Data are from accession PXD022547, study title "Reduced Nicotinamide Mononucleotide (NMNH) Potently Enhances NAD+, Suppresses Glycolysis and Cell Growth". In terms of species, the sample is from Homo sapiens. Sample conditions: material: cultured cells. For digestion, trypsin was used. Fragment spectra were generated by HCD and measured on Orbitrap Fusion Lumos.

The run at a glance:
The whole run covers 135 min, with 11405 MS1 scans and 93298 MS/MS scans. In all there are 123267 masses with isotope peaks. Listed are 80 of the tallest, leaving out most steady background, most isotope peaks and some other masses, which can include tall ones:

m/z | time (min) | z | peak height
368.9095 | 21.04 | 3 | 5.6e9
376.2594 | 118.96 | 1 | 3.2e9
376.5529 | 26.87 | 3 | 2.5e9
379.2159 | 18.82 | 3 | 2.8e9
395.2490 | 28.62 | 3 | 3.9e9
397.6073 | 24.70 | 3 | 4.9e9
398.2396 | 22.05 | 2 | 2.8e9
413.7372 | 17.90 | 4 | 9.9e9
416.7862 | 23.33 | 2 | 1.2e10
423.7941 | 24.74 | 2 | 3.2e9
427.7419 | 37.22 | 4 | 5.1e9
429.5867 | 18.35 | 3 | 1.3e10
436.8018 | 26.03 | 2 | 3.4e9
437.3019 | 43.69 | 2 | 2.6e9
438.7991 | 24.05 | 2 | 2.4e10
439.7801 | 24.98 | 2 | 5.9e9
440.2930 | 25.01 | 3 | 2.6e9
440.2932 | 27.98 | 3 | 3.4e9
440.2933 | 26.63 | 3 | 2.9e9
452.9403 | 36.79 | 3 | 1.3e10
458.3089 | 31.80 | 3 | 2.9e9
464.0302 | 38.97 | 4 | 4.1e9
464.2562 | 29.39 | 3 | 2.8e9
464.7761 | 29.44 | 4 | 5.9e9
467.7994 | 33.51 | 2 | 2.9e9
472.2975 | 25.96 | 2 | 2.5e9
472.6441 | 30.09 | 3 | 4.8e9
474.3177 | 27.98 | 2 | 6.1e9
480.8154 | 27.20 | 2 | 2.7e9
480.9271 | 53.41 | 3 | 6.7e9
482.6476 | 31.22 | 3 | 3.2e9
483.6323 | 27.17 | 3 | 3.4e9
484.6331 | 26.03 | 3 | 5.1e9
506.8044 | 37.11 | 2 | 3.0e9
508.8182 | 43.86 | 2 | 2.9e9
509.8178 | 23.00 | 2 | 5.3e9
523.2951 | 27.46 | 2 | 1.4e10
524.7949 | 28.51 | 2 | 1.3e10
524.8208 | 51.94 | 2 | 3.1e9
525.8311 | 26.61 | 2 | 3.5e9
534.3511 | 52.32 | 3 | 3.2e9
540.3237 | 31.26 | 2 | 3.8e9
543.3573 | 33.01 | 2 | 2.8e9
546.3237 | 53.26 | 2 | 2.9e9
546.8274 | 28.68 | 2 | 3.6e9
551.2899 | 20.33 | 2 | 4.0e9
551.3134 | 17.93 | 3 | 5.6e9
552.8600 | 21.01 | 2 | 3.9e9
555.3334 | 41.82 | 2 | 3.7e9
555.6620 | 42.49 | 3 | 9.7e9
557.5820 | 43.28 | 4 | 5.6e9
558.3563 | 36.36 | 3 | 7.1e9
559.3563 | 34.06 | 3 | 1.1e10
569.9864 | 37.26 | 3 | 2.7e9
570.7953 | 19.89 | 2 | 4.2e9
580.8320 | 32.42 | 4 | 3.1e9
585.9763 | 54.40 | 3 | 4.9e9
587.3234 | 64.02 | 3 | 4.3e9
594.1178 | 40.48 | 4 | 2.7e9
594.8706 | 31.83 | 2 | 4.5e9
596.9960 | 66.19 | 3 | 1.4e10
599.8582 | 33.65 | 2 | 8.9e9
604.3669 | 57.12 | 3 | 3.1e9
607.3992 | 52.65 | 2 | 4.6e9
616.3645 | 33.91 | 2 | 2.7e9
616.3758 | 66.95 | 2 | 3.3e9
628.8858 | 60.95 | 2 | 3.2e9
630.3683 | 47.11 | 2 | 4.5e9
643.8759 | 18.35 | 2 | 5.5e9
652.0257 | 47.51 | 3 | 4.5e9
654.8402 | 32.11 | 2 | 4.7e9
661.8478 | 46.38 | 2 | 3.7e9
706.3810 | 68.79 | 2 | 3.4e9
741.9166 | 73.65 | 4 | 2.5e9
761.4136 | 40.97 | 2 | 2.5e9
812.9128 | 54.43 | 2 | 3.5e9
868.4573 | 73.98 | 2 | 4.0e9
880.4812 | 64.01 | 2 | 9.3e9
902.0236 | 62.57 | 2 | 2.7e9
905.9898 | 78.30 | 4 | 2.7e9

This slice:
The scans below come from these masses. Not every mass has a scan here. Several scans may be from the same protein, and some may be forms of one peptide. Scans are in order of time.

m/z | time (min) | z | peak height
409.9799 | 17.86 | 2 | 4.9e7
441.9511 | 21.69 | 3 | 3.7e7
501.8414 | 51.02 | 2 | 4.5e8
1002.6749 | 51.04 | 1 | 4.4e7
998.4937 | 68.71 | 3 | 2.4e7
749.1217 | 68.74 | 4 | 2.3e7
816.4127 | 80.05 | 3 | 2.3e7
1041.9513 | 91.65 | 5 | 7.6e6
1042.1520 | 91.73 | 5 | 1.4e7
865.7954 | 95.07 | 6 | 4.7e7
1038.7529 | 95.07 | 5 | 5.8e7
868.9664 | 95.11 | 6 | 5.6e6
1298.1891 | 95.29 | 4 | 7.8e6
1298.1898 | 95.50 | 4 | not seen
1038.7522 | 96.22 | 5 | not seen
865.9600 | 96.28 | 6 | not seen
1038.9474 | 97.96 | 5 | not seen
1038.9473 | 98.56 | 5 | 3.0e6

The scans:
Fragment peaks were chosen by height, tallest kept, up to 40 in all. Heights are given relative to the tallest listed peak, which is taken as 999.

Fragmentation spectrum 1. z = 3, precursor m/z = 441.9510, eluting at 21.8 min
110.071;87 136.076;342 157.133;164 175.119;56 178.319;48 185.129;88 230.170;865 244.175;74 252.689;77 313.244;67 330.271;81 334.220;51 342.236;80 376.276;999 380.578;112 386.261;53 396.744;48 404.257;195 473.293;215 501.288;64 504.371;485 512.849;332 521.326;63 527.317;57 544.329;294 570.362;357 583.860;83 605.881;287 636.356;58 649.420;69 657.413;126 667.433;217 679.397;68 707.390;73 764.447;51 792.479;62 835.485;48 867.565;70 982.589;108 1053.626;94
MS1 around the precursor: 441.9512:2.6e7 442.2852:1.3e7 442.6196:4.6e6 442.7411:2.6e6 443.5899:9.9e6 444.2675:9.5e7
Peaks accounted for: none
Peptide candidates: not identified

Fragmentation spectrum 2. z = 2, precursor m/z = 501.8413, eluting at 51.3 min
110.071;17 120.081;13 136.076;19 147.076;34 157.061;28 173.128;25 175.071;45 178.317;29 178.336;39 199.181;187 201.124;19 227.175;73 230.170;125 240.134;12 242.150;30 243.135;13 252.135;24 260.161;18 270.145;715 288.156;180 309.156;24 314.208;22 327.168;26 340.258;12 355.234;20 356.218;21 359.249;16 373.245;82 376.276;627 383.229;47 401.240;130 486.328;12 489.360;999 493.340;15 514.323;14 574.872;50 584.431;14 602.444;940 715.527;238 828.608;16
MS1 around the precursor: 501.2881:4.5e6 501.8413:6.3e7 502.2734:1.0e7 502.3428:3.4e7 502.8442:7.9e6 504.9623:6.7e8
Peaks accounted for: 489.36 is y2, 602.44 is y3, 270.15 is b3-H2O, 376.28 is y1, 715.53 is y4, 199.18 is int. IL-CO, 288.16 is b3, 401.24 is b4, 230.17 is intact tag, 373.25 is a4, 227.18 is int. IL, 383.23 is b4-H2O, 175.07 is b2, 147.08 is a2, 157.06 is b2-H2O, 173.13 is int. SI-CO, 314.21 is int. SIL, 201.12 is int. SI, 260.16 is a3, 828.61 is y5, 359.25 is y1-NH3, 514.32 is b5, 584.43 is y3-H2O, 486.33 is a5, 340.26 is int. ILI
Peptide candidates: {"SSILIIK(+229.16)": "85%", "SSLIILK(+229.16)": "5%", "SSLIIIK(+229.16)": "5%"}
Mass alone cannot separate the I and L versions.
Source protein: Titin (TTN, Q8WZ42) (or a close relative)

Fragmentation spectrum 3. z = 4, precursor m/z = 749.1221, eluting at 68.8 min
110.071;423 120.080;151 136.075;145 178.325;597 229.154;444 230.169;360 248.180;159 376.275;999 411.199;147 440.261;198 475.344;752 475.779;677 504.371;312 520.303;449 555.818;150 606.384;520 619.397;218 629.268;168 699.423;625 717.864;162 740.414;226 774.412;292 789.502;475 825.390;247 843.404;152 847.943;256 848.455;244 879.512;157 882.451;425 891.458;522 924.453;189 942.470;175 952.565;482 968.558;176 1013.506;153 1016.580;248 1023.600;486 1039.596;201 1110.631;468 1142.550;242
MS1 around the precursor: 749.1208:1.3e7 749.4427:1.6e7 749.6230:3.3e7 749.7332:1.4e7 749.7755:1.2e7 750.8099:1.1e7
Peaks accounted for: 376.28 is y1, 475.34 is y2, 606.38 is y3, 110.07 is Imm-H, 230.17 is intact tag, 1016.58 is y7, 825.39 is b7-H2O, 1142.55 is b10, 924.45 is b8-H2O, 942.47 is b8, 629.27 is b5, 717.86 is y10-H2O²⁺, 1013.51 is b9, 843.40 is b7, 120.08 is Imm-F, 411.20 is int. PANQ, 136.08 is Imm-Y
Peptide candidates: {"AYHEQLTVAEITNAC(+57.02)FEPANQMVK(+229.16)": "90%"}
Source protein: Tubulin alpha-1C chain (TUBA1C, Q9BQE3)

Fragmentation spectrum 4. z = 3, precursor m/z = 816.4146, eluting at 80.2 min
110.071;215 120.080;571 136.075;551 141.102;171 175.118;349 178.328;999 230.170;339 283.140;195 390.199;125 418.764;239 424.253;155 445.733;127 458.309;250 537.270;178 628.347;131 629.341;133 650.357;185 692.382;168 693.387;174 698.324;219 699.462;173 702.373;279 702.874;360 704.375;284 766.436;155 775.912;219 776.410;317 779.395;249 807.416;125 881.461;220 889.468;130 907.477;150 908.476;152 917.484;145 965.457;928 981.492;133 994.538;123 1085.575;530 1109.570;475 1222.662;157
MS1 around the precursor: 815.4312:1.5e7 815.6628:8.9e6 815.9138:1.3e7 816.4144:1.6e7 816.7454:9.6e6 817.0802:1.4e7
Peaks accounted for: 965.46 is b6, 120.08 is Imm-F, 136.08 is Imm-Y, 1109.57 is y9, 175.12 is y1, 230.17 is intact tag, 779.40 is b4, 881.46 is y7, 110.07 is Imm-H, 650.36 is b3, 537.27 is b2, 1222.66 is y10, 766.44 is y6, 390.20 is b1, 994.54 is y8
Peptide candidates: {"(+229.16)-C(+57.02)FLEADPYIDIDQNVLHR": "99%"}
Source protein: CD109 antigen (CD109, Q6YHK3)

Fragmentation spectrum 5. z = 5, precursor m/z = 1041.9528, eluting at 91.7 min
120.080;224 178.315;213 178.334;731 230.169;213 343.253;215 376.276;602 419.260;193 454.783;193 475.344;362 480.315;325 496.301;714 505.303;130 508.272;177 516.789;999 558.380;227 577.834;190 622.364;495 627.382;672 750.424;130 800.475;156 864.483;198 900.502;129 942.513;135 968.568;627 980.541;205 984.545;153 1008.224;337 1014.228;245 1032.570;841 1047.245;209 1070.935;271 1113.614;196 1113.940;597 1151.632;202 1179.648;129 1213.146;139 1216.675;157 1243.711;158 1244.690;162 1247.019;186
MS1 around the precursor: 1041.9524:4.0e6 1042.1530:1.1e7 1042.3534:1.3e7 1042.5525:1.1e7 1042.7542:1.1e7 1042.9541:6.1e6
Peaks accounted for: 516.79 is y7²⁺, 1032.57 is y7, 496.30 is b7-H2O²⁺, 627.38 is b3, 968.57 is y7-CH4SO, 376.28 is y1, 1113.94 is b26³⁺ M+1, 622.36 is b9²⁺, 475.34 is y2, 480.32 is b2, 558.38 is y3-CH4SO, 120.08 is Imm-F, 343.25 is b1, 230.17 is intact tag, 864.48 is y5, 1113.61 is b26³⁺, 454.78 is b6²⁺, 419.26 is b5²⁺, 577.83 is b8-H2O²⁺, 508.27 is y7-NH3²⁺, 1244.69 is y9-CH4SO, 1243.71 is b9, 942.51 is b21³⁺, 750.42 is y4, 505.30 is b7²⁺
Peptide candidates: {"(+229.16)-IHFPLATYAPVISAEK(+229.16)AYHEQLTVAEITNAC(+57.02)FEPANQM(+15.99)VK(+229.16)": "90%"}
Source protein: Tubulin alpha-1C chain (TUBA1C, Q9BQE3)

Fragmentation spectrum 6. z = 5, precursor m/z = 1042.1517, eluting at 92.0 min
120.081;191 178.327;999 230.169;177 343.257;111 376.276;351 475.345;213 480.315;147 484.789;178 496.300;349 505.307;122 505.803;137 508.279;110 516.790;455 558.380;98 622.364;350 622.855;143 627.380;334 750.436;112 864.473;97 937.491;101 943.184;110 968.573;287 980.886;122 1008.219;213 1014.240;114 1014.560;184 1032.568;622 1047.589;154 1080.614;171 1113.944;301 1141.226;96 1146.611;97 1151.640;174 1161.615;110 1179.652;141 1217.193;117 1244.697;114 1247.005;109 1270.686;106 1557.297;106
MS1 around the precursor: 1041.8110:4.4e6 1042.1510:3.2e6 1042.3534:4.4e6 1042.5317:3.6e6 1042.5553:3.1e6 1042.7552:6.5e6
Peaks accounted for: 1032.57 is y7, 516.79 is y7²⁺, 376.28 is y1, 622.36 is b9²⁺, 496.30 is b7-H2O²⁺, 627.38 is b3, 968.57 is y7-CH4SO, 475.35 is y2, 120.08 is Imm-F, 484.79 is y7-CH4SO²⁺, 230.17 is intact tag, 480.32 is b2, 505.80 is b7²⁺ M+1, 505.31 is b7²⁺, 750.44 is y4, 343.26 is b1, 1161.62 is y8, 508.28 is y7-NH3²⁺, 558.38 is y3-CH4SO, 864.47 is y5
Peptide candidates: {"(+229.16)-IHFPLATYAPVISAEK(+229.16)AYHEQLTVAEITNAC(+57.02)FEPANQM(+15.99)VK(+229.16) via the M+1 peak": "85%"}
Source protein: Tubulin alpha-1C chain (TUBA1C, Q9BQE3)

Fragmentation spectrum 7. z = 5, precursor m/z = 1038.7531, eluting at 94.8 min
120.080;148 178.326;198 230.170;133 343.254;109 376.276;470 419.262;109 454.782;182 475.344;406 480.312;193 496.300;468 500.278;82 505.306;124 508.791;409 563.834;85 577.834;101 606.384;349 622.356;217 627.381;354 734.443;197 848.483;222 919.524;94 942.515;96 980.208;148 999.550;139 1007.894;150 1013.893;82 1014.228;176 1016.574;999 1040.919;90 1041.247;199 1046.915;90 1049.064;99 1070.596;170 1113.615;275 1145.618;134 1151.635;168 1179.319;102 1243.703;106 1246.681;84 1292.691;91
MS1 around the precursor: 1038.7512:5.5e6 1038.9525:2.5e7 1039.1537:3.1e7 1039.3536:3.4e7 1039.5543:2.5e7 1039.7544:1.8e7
Relative to scan 5, this peptide measures about 16.00 Da lighter. Shared peaks include that scan's b6²⁺, b7²⁺, b9, b9²⁺, b21³⁺, b26³⁺, y1 and y2. Moved by the same mass, divided by the ion's charge: that scan's y4 to 734.44, y5 to 848.48, y7 to 1016.57, y7²⁺ to 508.79.
Peaks accounted for: 1016.57 is y7, 376.28 is y1, 496.30 is b7-H2O²⁺, 508.79 is y7²⁺, 475.34 is y2, 627.38 is b3, 606.38 is y3, 1113.62 is b26³⁺, 848.48 is y5, 622.36 is b9²⁺, 734.44 is y4, 480.31 is b2, 454.78 is b6²⁺, 1014.23 is b23³⁺ M+1, 1070.60 is b25³⁺, 120.08 is Imm-F, 980.21 is b22³⁺, 999.55 is y7-NH3, 1145.62 is y8, 230.17 is intact tag, 505.31 is b7²⁺, 419.26 is b5²⁺, 343.25 is b1, 1243.70 is b9, 577.83 is b8-H2O²⁺, 942.52 is b21³⁺, 919.52 is y6, 1292.69 is y9, 1046.92 is b24³⁺, 1246.68 is b30³⁺, 500.28 is y7-NH3²⁺, 1013.89 is b23³⁺
Peptide candidates: {"(+229.16)-IHFPLATYAPVISAEK(+229.16)AYHEQLTVAEITNAC(+57.02)FEPANQMVK(+229.16)": "99%"}
Source protein: Tubulin alpha-1C chain (TUBA1C, Q9BQE3)

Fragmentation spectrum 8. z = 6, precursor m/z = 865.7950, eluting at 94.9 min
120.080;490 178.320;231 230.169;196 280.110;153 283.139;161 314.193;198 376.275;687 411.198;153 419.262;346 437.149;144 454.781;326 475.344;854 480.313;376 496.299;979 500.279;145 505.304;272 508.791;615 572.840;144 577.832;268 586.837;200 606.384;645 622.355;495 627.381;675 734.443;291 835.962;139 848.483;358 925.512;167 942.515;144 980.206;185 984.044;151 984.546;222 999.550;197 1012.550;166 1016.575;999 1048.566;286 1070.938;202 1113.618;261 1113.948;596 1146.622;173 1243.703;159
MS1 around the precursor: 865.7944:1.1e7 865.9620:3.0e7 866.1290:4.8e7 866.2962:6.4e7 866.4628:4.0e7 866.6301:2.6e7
Same neutral mass as scan 7, in a different charge state and at about the same time. Recurring here: that scan's b26³⁺, y1, y2, y3, y4, y5, y7 and y7²⁺.
Peaks accounted for: 1016.58 is y7, 496.30 is b7-H2O²⁺, 475.34 is y2, 376.28 is y1, 627.38 is b3, 606.38 is y3, 508.79 is y7²⁺, 1113.95 is b26³⁺ M+1, 622.36 is b9²⁺, 120.08 is Imm-F, 480.31 is b2, 848.48 is y5, 419.26 is b5²⁺, 454.78 is b6²⁺, 734.44 is y4, 505.30 is b7²⁺, 577.83 is b8-H2O²⁺, 1113.62 is b26³⁺, 586.84 is b8²⁺, 314.19 is b3²⁺, 999.55 is y7-NH3, 230.17 is intact tag, 980.21 is b22³⁺, 283.14 is int. PAN, 1243.70 is b9, 411.20 is int. PANQ, 500.28 is y7-NH3²⁺, 942.52 is b21³⁺, 437.15 is int. C(+57.02)FE
Peptide candidates: {"(+229.16)-IHFPLATYAPVISAEK(+229.16)AYHEQLTVAEITNAC(+57.02)FEPANQMVK(+229.16)": "90%"}
Source protein: Tubulin alpha-1C chain (TUBA1C, Q9BQE3)

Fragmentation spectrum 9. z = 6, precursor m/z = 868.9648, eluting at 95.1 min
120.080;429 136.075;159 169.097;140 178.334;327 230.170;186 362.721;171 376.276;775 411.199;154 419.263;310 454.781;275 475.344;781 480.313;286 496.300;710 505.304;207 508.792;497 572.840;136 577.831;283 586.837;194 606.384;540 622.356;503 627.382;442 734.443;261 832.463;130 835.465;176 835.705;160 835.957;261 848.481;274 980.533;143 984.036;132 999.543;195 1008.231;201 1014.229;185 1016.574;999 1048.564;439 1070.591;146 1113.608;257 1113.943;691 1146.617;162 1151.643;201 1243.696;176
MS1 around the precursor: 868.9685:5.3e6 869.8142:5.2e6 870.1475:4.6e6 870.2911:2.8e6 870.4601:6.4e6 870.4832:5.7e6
Peaks accounted for: 1016.57 is y7, 475.34 is y2, 376.28 is y1, 496.30 is b7-H2O²⁺, 606.38 is y3, 622.36 is b9²⁺, 508.79 is y7²⁺, 627.38 is b3, 120.08 is Imm-F, 419.26 is b5²⁺, 480.31 is b2, 577.83 is b8-H2O²⁺, 454.78 is b6²⁺, 848.48 is y5, 734.44 is y4, 505.30 is b7²⁺, 999.54 is y7-NH3, 586.84 is b8²⁺, 230.17 is intact tag, 1243.70 is b9, 362.72 is b4²⁺, 136.08 is Imm-Y, 411.20 is int. PANQ, 169.10 is int. PA
Peptide candidates: {"(+229.16)-IHFPLATYAP(+15.99)VISAEK(+229.16)AYHEQLTVAEITNAC(+57.02)FEPANQMVK(+229.16) via the M+3 peak": "80%", "(+229.16)-IHFPLATYAPVISAEK(+229.16)AYH(+15.99)EQLTVAEITNAC(+57.02)FEPANQMVK(+229.16) via the M+3 peak": "10%"}
Too few site-determining ions to place the modification firmly.
Source protein: Tubulin alpha-1C chain (TUBA1C, Q9BQE3)

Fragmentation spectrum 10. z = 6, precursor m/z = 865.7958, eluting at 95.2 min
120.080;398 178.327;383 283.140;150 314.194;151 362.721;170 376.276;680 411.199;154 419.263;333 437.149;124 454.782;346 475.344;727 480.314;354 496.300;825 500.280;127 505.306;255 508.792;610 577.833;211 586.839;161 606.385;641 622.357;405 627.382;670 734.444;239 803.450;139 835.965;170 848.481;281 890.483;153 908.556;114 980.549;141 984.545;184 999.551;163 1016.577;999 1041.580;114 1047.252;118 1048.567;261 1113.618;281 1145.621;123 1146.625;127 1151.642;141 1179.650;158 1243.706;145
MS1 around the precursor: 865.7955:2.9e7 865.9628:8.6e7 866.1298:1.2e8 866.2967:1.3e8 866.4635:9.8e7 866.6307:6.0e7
The same neutral mass as scan 7, in a different charge state and at about the same time. The peaks in common include that scan's y1, y2, y3, y4, y5, y7, y7²⁺ and y8.
Peaks accounted for: 1016.58 is y7, 496.30 is b7-H2O²⁺, 475.34 is y2, 376.28 is y1, 627.38 is b3, 606.39 is y3, 508.79 is y7²⁺, 622.36 is b9²⁺, 120.08 is Imm-F, 480.31 is b2, 454.78 is b6²⁺, 419.26 is b5²⁺, 848.48 is y5, 1113.62 is b26³⁺, 505.31 is b7²⁺, 734.44 is y4, 577.83 is b8-H2O²⁺, 362.72 is b4²⁺, 999.55 is y7-NH3, 586.84 is b8²⁺, 411.20 is int. PANQ, 314.19 is b3²⁺, 283.14 is int. PAN, 1243.71 is b9, 500.28 is y7-NH3²⁺, 1146.63 is y8 M+1, 437.15 is int. C(+57.02)FE, 1145.62 is y8, 908.56 is b6
Peptide candidates: {"(+229.16)-IHFPLATYAPVISAEK(+229.16)AYHEQLTVAEITNAC(+57.02)FEPANQMVK(+229.16)": "90%"}
Source protein: Tubulin alpha-1C chain (TUBA1C, Q9BQE3)

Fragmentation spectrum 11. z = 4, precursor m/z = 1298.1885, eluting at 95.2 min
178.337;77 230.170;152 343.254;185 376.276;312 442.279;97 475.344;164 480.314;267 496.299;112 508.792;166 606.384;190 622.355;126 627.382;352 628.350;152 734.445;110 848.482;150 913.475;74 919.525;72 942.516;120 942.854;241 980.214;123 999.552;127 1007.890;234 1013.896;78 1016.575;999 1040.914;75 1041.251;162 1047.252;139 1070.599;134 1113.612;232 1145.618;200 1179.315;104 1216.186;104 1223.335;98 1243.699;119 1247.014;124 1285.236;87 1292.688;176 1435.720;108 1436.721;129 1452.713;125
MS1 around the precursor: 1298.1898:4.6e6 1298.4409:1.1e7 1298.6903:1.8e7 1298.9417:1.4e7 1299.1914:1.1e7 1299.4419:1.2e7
Same neutral mass as scan 8, at another charge and at about the same time. Shared peaks include that scan's b26³⁺, y1, y2, y3, y4, y5, y7 and y7²⁺.
Peaks accounted for: 1016.58 is y7, 627.38 is b3, 376.28 is y1, 480.31 is b2, 942.85 is b21³⁺ M+1, 1113.61 is b26³⁺, 1145.62 is y8, 606.38 is y3, 343.25 is b1, 1292.69 is y9, 508.79 is y7²⁺, 475.34 is y2, 230.17 is intact tag, 848.48 is y5, 1070.60 is b25³⁺, 999.55 is y7-NH3, 622.36 is b9²⁺, 1452.71 is y10, 980.21 is b22³⁺, 942.52 is b21³⁺, 1243.70 is b9, 496.30 is b7-H2O²⁺, 734.45 is y4, 1216.19 is b18²⁺, 1013.90 is b23³⁺, 919.53 is y6
Peptide candidates: {"(+229.16)-IHFPLATYAPVISAEK(+229.16)AYHEQLTVAEITNAC(+57.02)FEPANQMVK(+229.16)": "99%"}
Source protein: Tubulin alpha-1C chain (TUBA1C, Q9BQE3)

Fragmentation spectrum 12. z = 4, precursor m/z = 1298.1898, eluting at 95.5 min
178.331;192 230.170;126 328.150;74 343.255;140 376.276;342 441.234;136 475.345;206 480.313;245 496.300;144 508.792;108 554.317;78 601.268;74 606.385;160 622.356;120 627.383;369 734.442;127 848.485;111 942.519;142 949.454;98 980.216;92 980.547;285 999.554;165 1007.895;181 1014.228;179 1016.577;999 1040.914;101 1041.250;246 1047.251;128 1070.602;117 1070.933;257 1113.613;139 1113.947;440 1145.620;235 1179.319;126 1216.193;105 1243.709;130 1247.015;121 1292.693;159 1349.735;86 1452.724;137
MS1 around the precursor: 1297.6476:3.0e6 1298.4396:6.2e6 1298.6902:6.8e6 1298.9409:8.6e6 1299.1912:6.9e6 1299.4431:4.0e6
The same neutral mass as scan 7, at another charge. Shared peaks include that scan's y2, y3, y4, y5, y7, y7²⁺, y8 and y9.
Peaks accounted for: 1016.58 is y7, 1113.95 is b26³⁺ M+1, 627.38 is b3, 376.28 is y1, 980.55 is b22³⁺ M+1, 1070.93 is b25³⁺ M+1, 480.31 is b2, 1145.62 is y8, 475.35 is y2, 999.55 is y7-NH3, 606.39 is y3, 1292.69 is y9, 496.30 is b7-H2O²⁺, 942.52 is b21³⁺, 343.26 is b1, 1113.61 is b26³⁺, 1452.72 is y10, 1243.71 is b9, 734.44 is y4, 230.17 is intact tag, 622.36 is b9²⁺, 1070.60 is b25³⁺, 848.49 is y5, 508.79 is y7²⁺, 1216.19 is b18²⁺, 980.22 is b22³⁺
Peptide candidates: {"(+229.16)-IHFPLATYAPVISAEK(+229.16)AYHEQLTVAEITNAC(+57.02)FEPANQMVK(+229.16)": "90%"}
Source protein: Tubulin alpha-1C chain (TUBA1C, Q9BQE3)

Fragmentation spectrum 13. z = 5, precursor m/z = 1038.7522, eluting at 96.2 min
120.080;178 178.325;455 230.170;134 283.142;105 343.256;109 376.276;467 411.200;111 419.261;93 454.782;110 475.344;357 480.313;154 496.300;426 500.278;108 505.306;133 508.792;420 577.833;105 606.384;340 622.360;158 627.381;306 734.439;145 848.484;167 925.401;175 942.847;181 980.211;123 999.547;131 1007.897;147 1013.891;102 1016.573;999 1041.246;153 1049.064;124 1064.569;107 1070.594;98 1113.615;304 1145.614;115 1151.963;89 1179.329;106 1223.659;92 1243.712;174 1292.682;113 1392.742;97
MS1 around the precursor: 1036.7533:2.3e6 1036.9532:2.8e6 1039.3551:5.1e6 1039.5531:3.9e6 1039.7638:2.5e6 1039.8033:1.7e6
The same neutral mass as scan 11, at another charge. Recurring here: that scan's y2, y3, y4, y5, y7, y7²⁺, y8 and y9.
Peaks accounted for: 1016.57 is y7, 376.28 is y1, 496.30 is b7-H2O²⁺, 508.79 is y7²⁺, 475.34 is y2, 606.38 is y3, 627.38 is b3, 1113.62 is b26³⁺, 120.08 is Imm-F, 1243.71 is b9, 848.48 is y5, 622.36 is b9²⁺, 480.31 is b2, 734.44 is y4, 230.17 is intact tag, 505.31 is b7²⁺, 999.55 is y7-NH3, 980.21 is b22³⁺, 1145.61 is y8, 1292.68 is y9, 411.20 is int. PANQ, 454.78 is b6²⁺, 343.26 is b1, 500.28 is y7-NH3²⁺, 577.83 is b8-H2O²⁺, 283.14 is int. PAN, 1013.89 is b23³⁺, 1070.59 is b25³⁺, 419.26 is b5²⁺
Peptide candidates: {"(+229.16)-IHFPLATYAPVISAEK(+229.16)AYHEQLTVAEITNAC(+57.02)FEPANQMVK(+229.16)": "90%"}
Source protein: Tubulin alpha-1C chain (TUBA1C, Q9BQE3)

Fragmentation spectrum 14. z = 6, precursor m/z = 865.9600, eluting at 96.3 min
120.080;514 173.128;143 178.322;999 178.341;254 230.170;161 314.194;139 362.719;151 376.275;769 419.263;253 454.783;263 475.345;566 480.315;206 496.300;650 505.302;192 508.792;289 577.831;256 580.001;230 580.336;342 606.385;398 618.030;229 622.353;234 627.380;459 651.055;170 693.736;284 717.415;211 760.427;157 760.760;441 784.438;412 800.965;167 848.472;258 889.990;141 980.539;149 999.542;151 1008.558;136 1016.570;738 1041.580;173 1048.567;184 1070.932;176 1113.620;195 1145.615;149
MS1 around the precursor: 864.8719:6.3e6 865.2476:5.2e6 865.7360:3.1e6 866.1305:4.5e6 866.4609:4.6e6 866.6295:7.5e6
Against scan 10, this peptide measures about 0.99 Da heavier. Recurring here: scan 10's b26³⁺, y1, y2, y3, y5, y7, y7²⁺ and y8.
Peaks accounted for: 376.28 is y1, 1016.57 is y7, 496.30 is b7-H2O²⁺, 475.35 is y2, 120.08 is Imm-F, 627.38 is b3, 606.39 is y3, 508.79 is y7²⁺, 454.78 is b6²⁺, 848.47 is y5, 577.83 is b8-H2O²⁺, 419.26 is b5²⁺, 622.35 is b9²⁺, 717.42 is y4-NH3, 480.32 is b2, 1113.62 is b26³⁺, 505.30 is b7²⁺, 230.17 is intact tag, 362.72 is b4²⁺, 999.54 is y7-NH3, 1145.62 is y8, 314.19 is b3²⁺
Peptide candidates: {"(+229.16)-IHFPLATYAPVISAEK(+229.16)AYHEQLTVAEITN(+0.98)AC(+57.02)FEPANQMVK(+229.16)": "60%", "(+229.16)-IHFPLATYAPVISAEK(+229.16)AYHEQLTVAEITNAC(+57.02)FEPANQMVK(+229.16) via the M+1 peak": "10%", "(+229.16)-IHFPLATYAPVISAEK(+229.16)AYHEQ(+0.98)LTVAEITNAC(+57.02)FEPANQMVK(+229.16)": "10%"}
Source protein: Tubulin alpha-1C chain (TUBA1C, Q9BQE3)

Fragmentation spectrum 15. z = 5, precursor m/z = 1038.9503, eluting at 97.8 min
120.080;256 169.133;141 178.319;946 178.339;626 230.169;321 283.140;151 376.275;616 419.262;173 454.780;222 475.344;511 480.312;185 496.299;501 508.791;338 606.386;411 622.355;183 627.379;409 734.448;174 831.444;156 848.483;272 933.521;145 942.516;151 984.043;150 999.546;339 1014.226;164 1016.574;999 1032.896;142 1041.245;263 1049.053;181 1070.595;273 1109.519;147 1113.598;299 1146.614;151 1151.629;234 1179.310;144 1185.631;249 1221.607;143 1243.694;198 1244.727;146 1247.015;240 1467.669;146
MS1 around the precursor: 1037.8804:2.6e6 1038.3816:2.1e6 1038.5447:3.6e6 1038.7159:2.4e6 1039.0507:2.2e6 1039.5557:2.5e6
Relative to scan 10, this peptide measures about 0.98 Da heavier. The peaks in common include that scan's b26³⁺, y1, y2, y3, y4, y5, y7 and y7²⁺.
Peaks accounted for: 1016.57 is y7, 376.28 is y1, 475.34 is y2, 496.30 is b7-H2O²⁺, 606.39 is y3, 627.38 is b3, 999.55 is y7-NH3, 508.79 is y7²⁺, 230.17 is intact tag, 1113.60 is b26³⁺, 1070.60 is b25³⁺, 848.48 is y5, 120.08 is Imm-F, 1247.02 is b30³⁺, 454.78 is b6²⁺, 1243.69 is b9, 480.31 is b2, 622.36 is b9²⁺, 734.45 is y4, 419.26 is b5²⁺, 283.14 is int. PAN, 942.52 is b21³⁺
Peptide candidates: {"(+229.16)-IHFPLATYAPVISAEK(+229.16)AYHEQLTVAEITN(+0.98)AC(+57.02)FEPANQMVK(+229.16)": "65%", "(+229.16)-IHFPLATYAPVISAEK(+229.16)AYHEQ(+0.98)LTVAEITNAC(+57.02)FEPANQMVK(+229.16)": "10%", "(+229.16)-IHFPLATYAPVISAEK(+229.16)AYHEQLTVAEITNAC(+57.02)FEPANQMVK(+229.16) via the M+1 peak": "10%"}
Source protein: Tubulin alpha-1C chain (TUBA1C, Q9BQE3)

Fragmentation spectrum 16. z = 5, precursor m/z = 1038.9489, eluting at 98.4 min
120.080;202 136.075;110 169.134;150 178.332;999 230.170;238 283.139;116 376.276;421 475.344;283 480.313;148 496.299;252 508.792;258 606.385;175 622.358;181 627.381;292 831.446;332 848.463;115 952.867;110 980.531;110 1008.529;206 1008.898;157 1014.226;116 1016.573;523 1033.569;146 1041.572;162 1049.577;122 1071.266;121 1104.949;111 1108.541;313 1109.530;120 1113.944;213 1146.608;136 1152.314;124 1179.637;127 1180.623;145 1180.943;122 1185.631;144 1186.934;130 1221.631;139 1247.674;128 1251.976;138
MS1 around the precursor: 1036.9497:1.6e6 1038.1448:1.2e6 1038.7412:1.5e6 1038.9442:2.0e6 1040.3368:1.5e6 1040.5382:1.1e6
Peaks accounted for: 1016.57 is y7, 376.28 is y1, 627.38 is b3, 475.34 is y2, 508.79 is y7²⁺, 496.30 is b7-H2O²⁺, 230.17 is intact tag, 120.08 is Imm-F, 622.36 is b9²⁺, 606.39 is y3, 480.31 is b2, 283.14 is int. PAN, 136.08 is Imm-Y
Peptide candidates: {"(+229.16)-IHFPLATYAPVISAEK(+229.16)AYHEQLTVAEITN(+0.98)AC(+57.02)FEPANQMVK(+229.16)": "45%", "(+229.16)-IHFPLATYAPVISAEK(+229.16)AYHEQ(+0.98)LTVAEITNAC(+57.02)FEPANQMVK(+229.16)": "10%"}
Too few site-determining ions to place the modification firmly.
Source protein: Tubulin alpha-1C chain (TUBA1C, Q9BQE3), if the peptide is right

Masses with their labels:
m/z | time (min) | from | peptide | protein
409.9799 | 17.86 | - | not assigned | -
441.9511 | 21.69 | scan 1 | not assigned | -
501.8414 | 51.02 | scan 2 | SSILIIK(+229.16) | TTN (or a close relative)
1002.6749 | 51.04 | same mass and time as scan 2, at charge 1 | SSILIIK(+229.16) | TTN (or a close relative)
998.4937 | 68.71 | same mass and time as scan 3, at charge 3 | AYHEQLTVAEITNAC(+57.02)FEPANQMVK(+229.16) | TUBA1C
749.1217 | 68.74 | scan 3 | AYHEQLTVAEITNAC(+57.02)FEPANQMVK(+229.16) | TUBA1C
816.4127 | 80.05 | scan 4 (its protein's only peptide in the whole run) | (+229.16)-C(+57.02)FLEADPYIDIDQNVLHR | CD109 (rests on one peptide)
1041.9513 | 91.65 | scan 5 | (+229.16)-IHFPLATYAPVISAEK(+229.16)AYHEQLTVAEITNAC(+57.02)FEPANQM(+15.99)VK(+229.16) | TUBA1C
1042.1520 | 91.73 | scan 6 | (+229.16)-IHFPLATYAPVISAEK(+229.16)AYHEQLTVAEITNAC(+57.02)FEPANQM(+15.99)VK(+229.16) via the M+1 peak | TUBA1C
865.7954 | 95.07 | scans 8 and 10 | (+229.16)-IHFPLATYAPVISAEK(+229.16)AYHEQLTVAEITNAC(+57.02)FEPANQMVK(+229.16) | TUBA1C
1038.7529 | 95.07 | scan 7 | (+229.16)-IHFPLATYAPVISAEK(+229.16)AYHEQLTVAEITNAC(+57.02)FEPANQMVK(+229.16) | TUBA1C
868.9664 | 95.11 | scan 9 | (+229.16)-IHFPLATYAP(+15.99)VISAEK(+229.16)AYHEQLTVAEITNAC(+57.02)FEPANQMVK(+229.16) via the M+3 peak (site uncertain) | TUBA1C
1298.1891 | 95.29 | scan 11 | (+229.16)-IHFPLATYAPVISAEK(+229.16)AYHEQLTVAEITNAC(+57.02)FEPANQMVK(+229.16) | TUBA1C
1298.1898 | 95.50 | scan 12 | (+229.16)-IHFPLATYAPVISAEK(+229.16)AYHEQLTVAEITNAC(+57.02)FEPANQMVK(+229.16) | TUBA1C
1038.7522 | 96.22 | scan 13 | (+229.16)-IHFPLATYAPVISAEK(+229.16)AYHEQLTVAEITNAC(+57.02)FEPANQMVK(+229.16) | TUBA1C
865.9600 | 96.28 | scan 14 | (+229.16)-IHFPLATYAPVISAEK(+229.16)AYHEQLTVAEITN(+0.98)AC(+57.02)FEPANQMVK(+229.16) (modification uncertain) | TUBA1C
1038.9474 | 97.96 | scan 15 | (+229.16)-IHFPLATYAPVISAEK(+229.16)AYHEQLTVAEITN(+0.98)AC(+57.02)FEPANQMVK(+229.16) (modification uncertain) | TUBA1C
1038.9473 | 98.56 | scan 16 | (+229.16)-IHFPLATYAPVISAEK(+229.16)AYHEQLTVAEITN(+0.98)AC(+57.02)FEPANQMVK(+229.16) (only a guess) | TUBA1C, if the peptide is right

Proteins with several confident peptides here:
- Scans 3, 5, 6, 7, 8, 9, 10, 11, 12, 13, 14 and 15: 2 peptides of Tubulin alpha-1C chain (TUBA1C, Q9BQE3). These scans cover residues 265-304 of its 449 residues. Scan 16 may belong here too.